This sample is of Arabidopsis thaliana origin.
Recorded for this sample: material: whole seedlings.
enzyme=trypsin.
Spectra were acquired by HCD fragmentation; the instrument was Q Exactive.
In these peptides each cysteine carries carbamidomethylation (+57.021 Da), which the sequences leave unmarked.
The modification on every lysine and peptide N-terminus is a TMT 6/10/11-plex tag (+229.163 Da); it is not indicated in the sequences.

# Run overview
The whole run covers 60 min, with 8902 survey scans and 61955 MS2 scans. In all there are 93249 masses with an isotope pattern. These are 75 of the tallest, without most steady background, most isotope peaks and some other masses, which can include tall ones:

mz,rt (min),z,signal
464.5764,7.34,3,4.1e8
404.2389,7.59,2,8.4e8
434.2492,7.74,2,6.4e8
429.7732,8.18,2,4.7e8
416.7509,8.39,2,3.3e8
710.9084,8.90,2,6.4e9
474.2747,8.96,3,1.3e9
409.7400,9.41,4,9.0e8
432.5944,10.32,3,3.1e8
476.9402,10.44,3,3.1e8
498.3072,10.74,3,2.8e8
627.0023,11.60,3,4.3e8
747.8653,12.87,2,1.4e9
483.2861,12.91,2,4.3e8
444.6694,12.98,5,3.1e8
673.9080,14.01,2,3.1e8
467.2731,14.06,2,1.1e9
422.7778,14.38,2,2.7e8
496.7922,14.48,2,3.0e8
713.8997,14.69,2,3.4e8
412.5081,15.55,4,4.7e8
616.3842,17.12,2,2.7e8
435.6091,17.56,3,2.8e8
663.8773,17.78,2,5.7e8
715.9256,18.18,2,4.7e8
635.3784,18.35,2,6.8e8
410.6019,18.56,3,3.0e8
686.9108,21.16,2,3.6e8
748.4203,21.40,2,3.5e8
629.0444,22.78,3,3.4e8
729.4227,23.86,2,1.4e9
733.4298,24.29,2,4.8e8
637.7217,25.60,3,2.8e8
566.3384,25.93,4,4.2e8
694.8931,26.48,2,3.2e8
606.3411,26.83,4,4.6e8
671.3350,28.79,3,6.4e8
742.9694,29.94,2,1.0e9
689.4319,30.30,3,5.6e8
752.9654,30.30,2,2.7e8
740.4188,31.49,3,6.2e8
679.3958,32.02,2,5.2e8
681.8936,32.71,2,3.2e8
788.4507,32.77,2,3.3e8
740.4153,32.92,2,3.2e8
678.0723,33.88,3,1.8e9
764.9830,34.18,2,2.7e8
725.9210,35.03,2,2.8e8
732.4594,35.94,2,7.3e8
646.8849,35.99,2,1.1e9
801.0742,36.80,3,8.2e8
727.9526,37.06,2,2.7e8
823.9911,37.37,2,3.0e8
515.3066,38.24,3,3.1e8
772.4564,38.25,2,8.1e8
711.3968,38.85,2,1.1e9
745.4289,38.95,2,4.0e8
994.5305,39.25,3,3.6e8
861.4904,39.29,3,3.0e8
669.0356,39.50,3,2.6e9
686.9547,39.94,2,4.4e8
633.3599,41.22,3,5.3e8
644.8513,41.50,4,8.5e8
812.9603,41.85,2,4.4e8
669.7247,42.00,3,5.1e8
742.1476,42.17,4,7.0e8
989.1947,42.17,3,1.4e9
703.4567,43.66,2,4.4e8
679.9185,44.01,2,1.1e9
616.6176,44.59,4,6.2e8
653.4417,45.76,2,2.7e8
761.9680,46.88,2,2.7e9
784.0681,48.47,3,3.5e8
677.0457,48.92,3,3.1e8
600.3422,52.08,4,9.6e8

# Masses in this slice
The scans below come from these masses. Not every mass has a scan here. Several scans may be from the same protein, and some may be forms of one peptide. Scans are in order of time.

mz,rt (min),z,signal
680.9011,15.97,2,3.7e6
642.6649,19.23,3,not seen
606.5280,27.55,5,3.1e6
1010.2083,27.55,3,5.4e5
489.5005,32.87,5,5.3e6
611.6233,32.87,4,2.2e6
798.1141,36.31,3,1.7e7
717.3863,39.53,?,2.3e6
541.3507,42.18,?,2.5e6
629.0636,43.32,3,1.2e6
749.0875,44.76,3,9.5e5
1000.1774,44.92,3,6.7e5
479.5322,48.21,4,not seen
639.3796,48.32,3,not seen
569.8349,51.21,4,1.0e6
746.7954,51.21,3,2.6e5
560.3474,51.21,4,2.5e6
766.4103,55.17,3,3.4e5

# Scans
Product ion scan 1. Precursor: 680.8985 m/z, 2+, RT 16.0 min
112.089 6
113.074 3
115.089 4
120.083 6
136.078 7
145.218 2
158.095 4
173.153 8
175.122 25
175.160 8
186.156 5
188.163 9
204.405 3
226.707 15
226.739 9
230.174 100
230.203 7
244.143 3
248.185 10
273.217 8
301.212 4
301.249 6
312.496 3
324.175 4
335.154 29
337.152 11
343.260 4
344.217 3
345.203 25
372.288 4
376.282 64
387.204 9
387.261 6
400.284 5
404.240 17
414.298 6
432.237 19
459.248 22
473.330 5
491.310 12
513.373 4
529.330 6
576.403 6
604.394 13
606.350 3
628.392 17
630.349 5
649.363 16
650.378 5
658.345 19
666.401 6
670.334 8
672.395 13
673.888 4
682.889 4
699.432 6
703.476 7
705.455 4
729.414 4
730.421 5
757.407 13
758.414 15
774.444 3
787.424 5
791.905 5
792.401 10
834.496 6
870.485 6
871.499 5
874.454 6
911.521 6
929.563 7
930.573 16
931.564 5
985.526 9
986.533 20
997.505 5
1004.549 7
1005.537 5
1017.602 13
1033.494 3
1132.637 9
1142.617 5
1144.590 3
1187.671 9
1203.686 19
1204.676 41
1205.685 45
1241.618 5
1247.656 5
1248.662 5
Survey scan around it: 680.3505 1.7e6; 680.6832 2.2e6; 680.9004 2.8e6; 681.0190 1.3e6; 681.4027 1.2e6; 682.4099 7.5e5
Sequences that fit:
1) DSPEVLDK, confident, 99%
Labelled peaks: y1 376.28, y2 491.31, y3 604.39, y4 703.48, y6 929.56, b1 345.20, b2 432.24, b4 658.35, b5 757.41, b6 870.49, b7 985.53, a2 404.24, a4 630.35, a5 729.41, precursor-NH3^2 672.40, cleaved tag 230.17, b6+i 871.50

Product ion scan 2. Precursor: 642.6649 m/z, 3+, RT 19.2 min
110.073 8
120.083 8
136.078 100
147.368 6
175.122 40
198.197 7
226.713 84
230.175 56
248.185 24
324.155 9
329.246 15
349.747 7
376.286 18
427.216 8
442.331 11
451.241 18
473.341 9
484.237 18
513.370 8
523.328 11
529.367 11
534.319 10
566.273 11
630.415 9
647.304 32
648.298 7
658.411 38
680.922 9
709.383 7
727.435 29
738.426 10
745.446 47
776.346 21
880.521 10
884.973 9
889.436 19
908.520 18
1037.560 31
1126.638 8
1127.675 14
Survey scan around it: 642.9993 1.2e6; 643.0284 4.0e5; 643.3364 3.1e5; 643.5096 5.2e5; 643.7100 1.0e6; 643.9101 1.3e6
Sequences that fit:
1) VISESYELEYGHDR, confident, 99%
Labelled peaks: y1 175.12, y3 427.22, y4 484.24, y5 647.30, y5^2 324.16, y6 776.35, y7 889.44, b1 329.25, b2 442.33, b3 529.37, b4 658.41, b5 745.45, b6 908.52, b7 1037.56, b5-H2O 727.44, a4 630.42, a6 880.52, imm. H 110.07, imm. Y 136.08, cleaved tag 230.18, y5+i 648.30

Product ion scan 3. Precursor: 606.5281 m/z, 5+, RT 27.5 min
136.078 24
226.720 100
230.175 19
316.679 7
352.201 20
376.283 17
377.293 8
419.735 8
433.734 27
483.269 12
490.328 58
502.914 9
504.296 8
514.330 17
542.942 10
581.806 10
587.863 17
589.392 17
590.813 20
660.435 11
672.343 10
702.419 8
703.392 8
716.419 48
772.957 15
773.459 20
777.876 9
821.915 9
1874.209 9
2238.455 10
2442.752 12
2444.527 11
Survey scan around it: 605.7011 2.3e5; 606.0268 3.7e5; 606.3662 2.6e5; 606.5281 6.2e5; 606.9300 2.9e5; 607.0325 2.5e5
Sequences that fit:
1) HHQAYVTNYNNALEQLDQAVNK, confident, 99%
Labelled peaks: y1 376.28, y2 490.33, y3 589.39, y4 660.44, b2 504.30, b3^2 316.68, b4 703.39, b4^2 352.20, b5^2 433.73, b6^2 483.27, b8^2 590.81, b9^2 672.34, b12^2 821.92, b8-H2O^2 581.81, b11-NH3^2 777.88, imm. Y 136.08, cleaved tag 230.18, y1+i 377.29

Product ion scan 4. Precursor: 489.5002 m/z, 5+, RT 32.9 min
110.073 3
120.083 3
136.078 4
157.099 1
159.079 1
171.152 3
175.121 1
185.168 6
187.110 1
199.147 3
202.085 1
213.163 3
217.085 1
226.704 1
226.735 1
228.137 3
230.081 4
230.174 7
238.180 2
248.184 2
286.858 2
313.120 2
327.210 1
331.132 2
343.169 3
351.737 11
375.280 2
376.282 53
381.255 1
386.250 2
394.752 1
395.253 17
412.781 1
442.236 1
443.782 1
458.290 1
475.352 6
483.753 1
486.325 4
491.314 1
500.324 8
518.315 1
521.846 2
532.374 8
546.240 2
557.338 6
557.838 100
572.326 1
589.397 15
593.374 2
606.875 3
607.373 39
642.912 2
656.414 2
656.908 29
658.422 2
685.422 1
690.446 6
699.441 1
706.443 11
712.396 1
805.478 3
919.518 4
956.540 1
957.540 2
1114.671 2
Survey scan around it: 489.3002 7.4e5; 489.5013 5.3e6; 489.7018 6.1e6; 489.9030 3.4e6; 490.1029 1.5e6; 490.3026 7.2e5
Sequences that fit:
1) KDSPLDVVVINDTGGVK, confident, 99%
Labelled peaks: y1 376.28, y2 475.35, y2^2 238.18, y3 532.37, y4 589.40, y5 690.45, y6 805.48, y7 919.52, b2^2 351.74, b3^2 395.25, b4^2 443.78, b5^2 500.32, b6 1114.67, b6^2 557.84, b7^2 607.37, b8^2 656.91, b9^2 706.44, y9-H2O^2 557.34, y10-H2O^2 606.88, b3-H2O^2 386.25, b5-H2O^2 491.31, GV internal 157.10, TG internal 159.08, VV-CO internal 171.15, VI-CO internal 185.17, VV internal 199.15, ND-CO internal 202.09, VI internal 213.16, DT internal 217.09, IN internal 228.14, ND internal 230.08, NDT-H2O internal 313.12, VIN internal 327.21, NDT internal 331.13, IND internal 343.17, VIND internal 442.24, cleaved tag 230.17

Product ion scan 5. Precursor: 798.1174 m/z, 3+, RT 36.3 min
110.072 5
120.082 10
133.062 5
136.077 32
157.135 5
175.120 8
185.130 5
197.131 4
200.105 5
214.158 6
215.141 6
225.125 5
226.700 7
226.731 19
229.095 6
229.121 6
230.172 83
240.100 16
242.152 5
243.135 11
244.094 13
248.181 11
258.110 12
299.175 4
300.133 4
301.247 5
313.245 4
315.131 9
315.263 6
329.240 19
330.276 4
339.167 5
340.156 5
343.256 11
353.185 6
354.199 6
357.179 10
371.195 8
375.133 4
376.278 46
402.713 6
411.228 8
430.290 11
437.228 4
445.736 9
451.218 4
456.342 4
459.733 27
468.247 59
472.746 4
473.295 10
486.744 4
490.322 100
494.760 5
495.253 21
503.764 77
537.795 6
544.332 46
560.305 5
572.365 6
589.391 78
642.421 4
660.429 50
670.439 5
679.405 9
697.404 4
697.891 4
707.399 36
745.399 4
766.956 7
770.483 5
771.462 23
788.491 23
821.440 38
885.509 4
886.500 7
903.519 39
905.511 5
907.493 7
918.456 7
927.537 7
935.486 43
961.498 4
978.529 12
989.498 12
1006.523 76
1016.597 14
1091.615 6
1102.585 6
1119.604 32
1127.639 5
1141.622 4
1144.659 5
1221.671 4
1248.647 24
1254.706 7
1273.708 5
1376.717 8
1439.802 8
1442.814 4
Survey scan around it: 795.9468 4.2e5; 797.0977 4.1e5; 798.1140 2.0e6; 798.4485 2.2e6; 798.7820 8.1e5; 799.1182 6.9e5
Relative to scan 3, the neutral mass is about 636.27 Da lighter. The peaks in common include that scan's y1, y2, y3 and y4.
Sequences that fit:
1) VTNYNNALEQLDQAVNK, confident, 99%
Labelled peaks: y1 376.28, y2 490.32, y3 589.39, y4 660.43, y5 788.49, y6 903.52, y7 1016.60, y8 1144.66, y9 1273.71, b1 329.24, b2 430.29, b3 544.33, b4 707.40, b5 821.44, b6 935.49, b7 1006.52, b8 1119.60, b9 1248.65, b10 1376.72, y2-NH3 473.30, y3-NH3 572.37, y4-H2O 642.42, y5-NH3 771.46, y6-H2O 885.51, y8-NH3 1127.64, y11-H2O 1439.80, b6-NH3 918.46, b7-NH3 989.50, b8-NH3 1102.59, a1 301.25, a4 679.41, a6 907.49, a7 978.53, a8 1091.62, AL-CO internal 157.14, AL internal 185.13, QA internal 200.11, QL-CO internal 214.16, LE-CO internal 215.14, LE-H2O internal 225.13, NN internal 229.10, LD internal 229.12, EQ-H2O internal 240.10, QL internal 242.15, LE internal 243.14, DQ internal 244.09, EQ internal 258.11, NAL internal 299.18, NNA internal 300.13, DQA internal 315.13, LEQ-H2O internal 353.19, QLD internal 357.18, LEQ internal 371.20, imm. Y 136.08, cleaved tag 230.17

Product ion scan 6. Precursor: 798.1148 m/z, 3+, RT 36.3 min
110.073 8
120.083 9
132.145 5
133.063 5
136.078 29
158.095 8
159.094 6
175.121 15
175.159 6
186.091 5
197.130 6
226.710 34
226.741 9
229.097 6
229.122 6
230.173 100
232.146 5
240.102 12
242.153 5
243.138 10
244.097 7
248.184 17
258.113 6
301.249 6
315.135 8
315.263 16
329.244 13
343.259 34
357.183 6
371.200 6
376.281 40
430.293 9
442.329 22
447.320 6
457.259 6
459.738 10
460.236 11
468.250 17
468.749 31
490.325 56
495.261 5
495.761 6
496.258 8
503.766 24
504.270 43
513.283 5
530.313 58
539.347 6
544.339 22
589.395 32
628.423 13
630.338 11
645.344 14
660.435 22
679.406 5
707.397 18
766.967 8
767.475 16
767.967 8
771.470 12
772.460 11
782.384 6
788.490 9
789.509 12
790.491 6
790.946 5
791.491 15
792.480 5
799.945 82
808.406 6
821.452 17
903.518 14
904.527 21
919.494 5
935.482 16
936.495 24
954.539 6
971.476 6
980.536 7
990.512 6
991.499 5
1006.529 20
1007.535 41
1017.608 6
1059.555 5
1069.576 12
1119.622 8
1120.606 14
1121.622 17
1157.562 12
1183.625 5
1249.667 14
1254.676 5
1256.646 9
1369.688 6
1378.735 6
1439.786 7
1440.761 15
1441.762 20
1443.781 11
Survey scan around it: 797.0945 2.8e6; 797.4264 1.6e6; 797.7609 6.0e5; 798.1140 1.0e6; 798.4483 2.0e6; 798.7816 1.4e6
Same precursor as scan 5 and at about the same time. Recurring here: that scan's b7, b8, y1, y2, y3, y4, y5 and y6.
Sequences that fit:
1) VTNYNNALEQLDQAVNK, confident, 99%
Labelled peaks: y1 376.28, y2 490.33, y3 589.40, y4 660.44, y5 788.49, y6 903.52, b1 329.24, b2 430.29, b3 544.34, b4 707.40, b5 821.45, b6 935.48, b7 1006.53, b8 1119.62, y5-NH3 771.47, a1 301.25, a4 679.41, DQA internal 315.14, QLD internal 357.18, LEQ internal 371.20, imm. Y 136.08, cleaved tag 230.17

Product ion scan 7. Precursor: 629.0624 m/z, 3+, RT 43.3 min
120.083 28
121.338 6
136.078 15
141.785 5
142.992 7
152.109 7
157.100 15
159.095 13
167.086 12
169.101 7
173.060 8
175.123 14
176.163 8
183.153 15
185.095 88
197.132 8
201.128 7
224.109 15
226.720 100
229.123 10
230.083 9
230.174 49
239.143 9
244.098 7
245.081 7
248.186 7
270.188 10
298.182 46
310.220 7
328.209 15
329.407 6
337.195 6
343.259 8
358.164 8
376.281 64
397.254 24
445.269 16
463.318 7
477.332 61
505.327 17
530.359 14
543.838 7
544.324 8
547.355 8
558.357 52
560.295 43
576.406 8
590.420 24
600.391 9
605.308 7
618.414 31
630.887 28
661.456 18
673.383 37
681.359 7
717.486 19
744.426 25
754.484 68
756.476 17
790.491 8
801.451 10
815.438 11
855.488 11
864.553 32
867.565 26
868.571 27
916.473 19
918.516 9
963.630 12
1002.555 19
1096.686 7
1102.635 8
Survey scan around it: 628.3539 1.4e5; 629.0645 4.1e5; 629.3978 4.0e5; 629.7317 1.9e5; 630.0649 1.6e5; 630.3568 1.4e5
Sequences that fit:
1) TNIPVILDEAITK, confident, 98%
Labelled peaks: y1 376.28, y2 477.33, y3 590.42, y4 661.46, y5 790.49, b2 445.27, b3 558.36, b5 754.48, b6 867.57, b7-NH3 963.63, a3 530.36, IPV internal 310.22, LDE internal 358.16, cleaved tag 230.17, b6+i 868.57

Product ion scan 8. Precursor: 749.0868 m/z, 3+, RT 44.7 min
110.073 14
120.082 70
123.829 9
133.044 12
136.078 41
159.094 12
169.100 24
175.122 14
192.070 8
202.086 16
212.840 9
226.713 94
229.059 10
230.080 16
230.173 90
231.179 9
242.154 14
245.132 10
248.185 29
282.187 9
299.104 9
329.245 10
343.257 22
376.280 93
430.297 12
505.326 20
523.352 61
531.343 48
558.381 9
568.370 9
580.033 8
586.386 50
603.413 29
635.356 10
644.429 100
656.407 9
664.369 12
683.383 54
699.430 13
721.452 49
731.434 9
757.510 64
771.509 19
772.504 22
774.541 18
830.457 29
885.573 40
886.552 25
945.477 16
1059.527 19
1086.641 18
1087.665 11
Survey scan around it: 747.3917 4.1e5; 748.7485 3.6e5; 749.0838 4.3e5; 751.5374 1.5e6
Sequences that fit:
1) LSTILQSGGVNDFCFK selected as M+1, confident, 99%
Labelled peaks: y1 376.28, y2 523.35, y3 683.38, y4 830.46, y5 945.48, y6 1059.53, b1 343.26, b2 430.30, b3 531.34, b4 644.43, b5 757.51, b6 885.57, b9 1086.64, SGG internal 202.09, ND internal 230.08, LQ internal 242.15, imm. F 120.08, imm. C(cam) 133.04, cleaved tag 230.17, cleaved tag+i 231.18

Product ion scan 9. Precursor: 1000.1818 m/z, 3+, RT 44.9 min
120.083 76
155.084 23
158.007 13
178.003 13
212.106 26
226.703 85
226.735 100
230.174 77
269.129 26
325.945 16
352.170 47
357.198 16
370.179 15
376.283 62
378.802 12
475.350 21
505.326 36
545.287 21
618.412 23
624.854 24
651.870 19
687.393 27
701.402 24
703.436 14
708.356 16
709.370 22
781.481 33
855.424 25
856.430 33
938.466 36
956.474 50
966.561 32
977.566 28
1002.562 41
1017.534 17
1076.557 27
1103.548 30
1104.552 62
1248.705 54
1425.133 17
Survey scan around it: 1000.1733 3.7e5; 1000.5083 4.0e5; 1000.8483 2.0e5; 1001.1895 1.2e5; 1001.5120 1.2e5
Sequences that fit:
1) EGEYFTFPGGGTMFPGGAGQYIEK, fairly confident, 90%
Labelled peaks: y1 376.28, y2 505.33, y3 618.41, y4 781.48, y6 966.56, y10 1248.71, y10^2 624.85, b3 545.29, b4 708.36, b5 855.42, b6 956.47, b7 1103.55, b6-H2O 938.47, PG internal 155.08, PGG internal 212.11, PGGG internal 269.13, PGGGT internal 370.18, imm. F 120.08, cleaved tag 230.17

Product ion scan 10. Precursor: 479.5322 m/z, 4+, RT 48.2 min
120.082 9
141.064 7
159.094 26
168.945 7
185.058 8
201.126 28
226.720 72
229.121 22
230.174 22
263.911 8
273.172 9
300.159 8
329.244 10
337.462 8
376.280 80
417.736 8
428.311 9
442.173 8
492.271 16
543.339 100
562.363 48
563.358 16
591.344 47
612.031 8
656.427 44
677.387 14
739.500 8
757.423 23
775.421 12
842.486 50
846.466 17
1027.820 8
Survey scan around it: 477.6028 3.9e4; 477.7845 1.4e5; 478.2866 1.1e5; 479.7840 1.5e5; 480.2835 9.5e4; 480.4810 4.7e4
Sequences that fit:
1) VVDLADIVANNWK, fairly confident, 90%
Labelled peaks: y1 376.28, y2 562.36, b1 329.24, b2 428.31, b3 543.34, b4 656.43, b6 842.49, y2-NH3^2 273.17, DL-CO internal 201.13, DL internal 229.12, DLA internal 300.16, imm. W 159.09, cleaved tag 230.17, y2+i 563.36

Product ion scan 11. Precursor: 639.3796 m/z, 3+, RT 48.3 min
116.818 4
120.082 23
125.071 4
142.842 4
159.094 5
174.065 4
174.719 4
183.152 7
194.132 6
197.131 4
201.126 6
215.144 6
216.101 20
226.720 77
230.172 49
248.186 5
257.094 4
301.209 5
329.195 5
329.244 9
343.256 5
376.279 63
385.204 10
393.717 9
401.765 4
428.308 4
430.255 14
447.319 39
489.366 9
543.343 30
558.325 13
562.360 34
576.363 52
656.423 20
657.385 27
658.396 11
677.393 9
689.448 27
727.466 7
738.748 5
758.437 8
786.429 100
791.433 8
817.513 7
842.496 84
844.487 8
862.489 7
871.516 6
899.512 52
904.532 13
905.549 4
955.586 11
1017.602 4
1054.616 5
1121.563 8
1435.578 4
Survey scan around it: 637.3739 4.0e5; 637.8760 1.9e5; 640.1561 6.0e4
Against scan 10, this peptide measures about 1.02 Da heavier. Shared peaks include scan 10's b1, b2, b3, b4, b6, y1 and y2.
Sequences that fit:
1) VVDLADIVANN(+0.98)WK, fairly confident, 85%
2) VVDLADIVAN(+0.98)NWK, doubtful, 15%
The site of the modification is ambiguous.
Labelled peaks under the best match: y1 376.28, y2 562.36, y3 677.39, y4 791.43, y5 862.49, b1 329.24, b2 428.31, b3 543.34, b4 656.42, b5 727.47, b6 842.50, b7 955.59, b8 1054.62, imm. W 159.09, cleaved tag 230.17

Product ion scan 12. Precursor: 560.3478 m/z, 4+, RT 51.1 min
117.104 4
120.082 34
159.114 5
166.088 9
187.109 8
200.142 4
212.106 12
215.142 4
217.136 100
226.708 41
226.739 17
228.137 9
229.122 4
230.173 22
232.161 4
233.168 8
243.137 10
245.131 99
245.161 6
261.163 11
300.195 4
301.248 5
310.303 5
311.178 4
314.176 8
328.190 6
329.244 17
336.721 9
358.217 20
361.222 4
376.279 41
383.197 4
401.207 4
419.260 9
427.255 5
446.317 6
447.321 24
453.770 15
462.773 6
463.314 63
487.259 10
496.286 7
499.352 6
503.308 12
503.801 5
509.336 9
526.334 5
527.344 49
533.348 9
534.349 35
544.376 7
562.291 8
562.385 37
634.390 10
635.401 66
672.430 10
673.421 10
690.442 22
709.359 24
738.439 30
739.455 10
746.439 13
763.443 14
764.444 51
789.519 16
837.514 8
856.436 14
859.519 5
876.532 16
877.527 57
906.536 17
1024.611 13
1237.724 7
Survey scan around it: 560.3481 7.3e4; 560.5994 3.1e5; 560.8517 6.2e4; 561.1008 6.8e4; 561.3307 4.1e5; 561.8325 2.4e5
Sequences that fit:
1) VPTPNVSVVDLVVQVSK, confident, 99%
Labelled peaks: y1 376.28, y2 463.31, y2^2 232.16, y3 562.39, y4 690.44, y5 789.52, b1 329.24, b3 527.34, b5 738.44, b6 837.51, b10 1237.72, y3-H2O 544.38, y4-H2O 672.43, y4-NH3 673.42, y4-H2O^2 336.72, b3-H2O 509.34, b7-H2O 906.54, a1 301.25, a3 499.35, PNV internal 311.18, VVD internal 314.18, VDL internal 328.19, SVVD internal 401.21, VVDL internal 427.26, cleaved tag 230.17

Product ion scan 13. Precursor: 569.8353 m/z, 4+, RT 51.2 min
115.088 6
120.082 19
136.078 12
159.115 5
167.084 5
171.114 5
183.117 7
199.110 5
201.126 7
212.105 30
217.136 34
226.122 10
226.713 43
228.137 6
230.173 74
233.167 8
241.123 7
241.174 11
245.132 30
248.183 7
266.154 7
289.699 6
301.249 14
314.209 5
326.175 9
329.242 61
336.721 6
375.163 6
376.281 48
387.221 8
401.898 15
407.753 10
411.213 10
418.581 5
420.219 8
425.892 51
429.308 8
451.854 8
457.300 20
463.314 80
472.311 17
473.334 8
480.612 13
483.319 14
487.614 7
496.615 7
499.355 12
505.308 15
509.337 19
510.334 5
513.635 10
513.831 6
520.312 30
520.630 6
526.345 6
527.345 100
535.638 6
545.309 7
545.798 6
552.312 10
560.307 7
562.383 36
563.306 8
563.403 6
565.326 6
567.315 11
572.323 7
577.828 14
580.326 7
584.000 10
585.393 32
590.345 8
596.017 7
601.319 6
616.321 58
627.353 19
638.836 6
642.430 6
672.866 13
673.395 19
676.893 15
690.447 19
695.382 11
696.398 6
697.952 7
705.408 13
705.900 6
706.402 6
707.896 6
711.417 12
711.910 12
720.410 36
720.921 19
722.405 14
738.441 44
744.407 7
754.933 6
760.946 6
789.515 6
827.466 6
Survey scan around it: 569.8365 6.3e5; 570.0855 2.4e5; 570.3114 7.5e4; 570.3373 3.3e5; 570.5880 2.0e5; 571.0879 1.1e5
Relative to scan 12, this peptide measures about 37.95 Da heavier. The peaks in common include scan 12's b1, b3, b5, y1, y2, y3, y4 and y5.
Sequences that fit:
1) VPTPNVSVVDLVVQVSK plus a calcium ion in place of two protons (+37.947 Da), site not determined, fairly confident, 90%
Labelled peaks: y1 376.28, y2 463.31, y3 562.38, y4 690.45, y5 789.52, y8^2 577.83, y9^2 627.35, y10^2 676.89, y11^2 720.41, b1 329.24, b3 527.35, b5 738.44, y4-H2O^2 336.72, y11-H2O^2 711.42, y11-NH3^2 711.91, y12-H2O^2 760.95, b3-H2O 509.34, a1 301.25, a3 499.36, precursor-H2O^4 565.33, cleaved tag 230.17, b3-H2O+i 510.33, y11^2+i 720.92

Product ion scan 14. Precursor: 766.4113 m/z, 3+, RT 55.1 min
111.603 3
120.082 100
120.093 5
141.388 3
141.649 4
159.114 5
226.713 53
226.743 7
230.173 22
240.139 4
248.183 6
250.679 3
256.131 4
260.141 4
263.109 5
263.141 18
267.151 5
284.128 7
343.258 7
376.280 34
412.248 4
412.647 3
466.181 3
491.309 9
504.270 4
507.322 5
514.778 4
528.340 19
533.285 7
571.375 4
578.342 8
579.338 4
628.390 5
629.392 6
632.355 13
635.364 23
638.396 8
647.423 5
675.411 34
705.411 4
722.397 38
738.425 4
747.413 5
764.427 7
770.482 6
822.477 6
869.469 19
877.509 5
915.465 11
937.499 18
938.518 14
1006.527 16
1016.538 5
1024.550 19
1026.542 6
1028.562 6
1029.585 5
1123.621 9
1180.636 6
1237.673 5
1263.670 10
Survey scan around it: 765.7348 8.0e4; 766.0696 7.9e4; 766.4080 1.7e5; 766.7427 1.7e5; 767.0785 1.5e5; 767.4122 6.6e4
Sequences that fit:
1) IGQFFDSVGTFFSGSDK, confident, 99%
Labelled peaks: y1 376.28, y2 491.31, y3 578.34, y4 635.36, y5 722.40, y6 869.47, y7 1016.54, b1 343.26, b3 528.34, b4 675.41, b5 822.48, b7 1024.55, b8 1123.62, b9 1180.64, b7-H2O 1006.53, b10-H2O 1263.67, a4 647.42, FD internal 263.11, imm. F 120.08, cleaved tag 230.17, y3+i 579.34

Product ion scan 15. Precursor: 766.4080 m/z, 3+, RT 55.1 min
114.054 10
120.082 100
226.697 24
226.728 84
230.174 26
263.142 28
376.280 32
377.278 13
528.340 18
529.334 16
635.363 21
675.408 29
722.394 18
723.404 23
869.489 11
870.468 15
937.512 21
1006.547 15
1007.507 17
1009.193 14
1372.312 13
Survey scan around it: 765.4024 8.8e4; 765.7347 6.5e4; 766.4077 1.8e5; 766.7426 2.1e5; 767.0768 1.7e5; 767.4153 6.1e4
The same precursor as scan 14 and at about the same time. The peaks in common include that scan's b3, b4, y1, y4 and y5.
Sequences that fit:
1) IGQFFDSVGTFFSGSDK, fairly confident, 90%
Labelled peaks: y1 376.28, y4 635.36, y5 722.39, b3 528.34, b4 675.41, b6 937.51, b7-NH3 1007.51, imm. F 120.08, cleaved tag 230.17, y1+i 377.28

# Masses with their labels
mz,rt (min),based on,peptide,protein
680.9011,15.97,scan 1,DSPEVLDK,QUA3
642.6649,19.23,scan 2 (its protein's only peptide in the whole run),VISESYELEYGHDR,APT5 (rests on one peptide)
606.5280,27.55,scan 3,HHQAYVTNYNNALEQLDQAVNK,MSD1
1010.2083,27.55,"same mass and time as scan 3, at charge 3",HHQAYVTNYNNALEQLDQAVNK,MSD1
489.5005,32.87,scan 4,KDSPLDVVVINDTGGVK,GAPA2
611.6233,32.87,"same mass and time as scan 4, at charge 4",KDSPLDVVVINDTGGVK,GAPA2
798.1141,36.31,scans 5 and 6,VTNYNNALEQLDQAVNK,MSD1
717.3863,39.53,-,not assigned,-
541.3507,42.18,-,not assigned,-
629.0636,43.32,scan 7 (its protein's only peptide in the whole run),TNIPVILDEAITK,hypothetical protein (A0A7G2F192) (rests on one peptide)
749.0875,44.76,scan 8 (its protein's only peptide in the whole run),LSTILQSGGVNDFCFK selected as M+1,hypothetical protein (A0A7G2F192) (rests on one peptide)
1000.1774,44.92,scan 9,EGEYFTFPGGGTMFPGGAGQYIEK,QUA3
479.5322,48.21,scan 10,VVDLADIVANNWK,GAPA2 (or a close relative)
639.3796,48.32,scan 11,VVDLADIVANN(+0.98)WK (site uncertain),GAPA2 (or a close relative)
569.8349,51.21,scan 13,"VPTPNVSVVDLVVQVSK, carrying a calcium ion in place of two protons (+37.947 Da) at an undetermined site",GAPA2 (or a close relative)
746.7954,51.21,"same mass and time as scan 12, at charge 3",VPTPNVSVVDLVVQVSK,GAPA2 (or a close relative)
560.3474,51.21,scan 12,VPTPNVSVVDLVVQVSK,GAPA2 (or a close relative)
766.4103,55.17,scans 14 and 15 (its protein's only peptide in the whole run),IGQFFDSVGTFFSGSDK,FIS1A (rests on one peptide)

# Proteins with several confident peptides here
- Scans 1 and 9: 2 peptides of Probable pectin methyltransferase QUA3 (QUA3, Q93W95). These scans cover residues 168-191 and 551-558 of its 600 residues.
- Scans 3, 5 and 6: 2 peptides of Superoxide dismutase [Mn] 1, mitochondrial (MSD1, O81235). These scans cover residues 59-80 of its 231 residues.
- Scans 4, 10, 11, 12 and 13: 3 peptides of Glyceraldehyde-3-phosphate dehydrogenase GAPA2, chloroplastic (GAPA2, Q9LPW0). These scans cover residues 87-103, 298-314 and 387-399 of its 399 residues. 2 of the peptides could also come from a close relative.
- Scans 7 and 8: 2 peptides of hypothetical protein (AT9943_LOCUS15796, A0A7G2F192). These scans cover residues 56-71 and 184-196 of its 232 residues.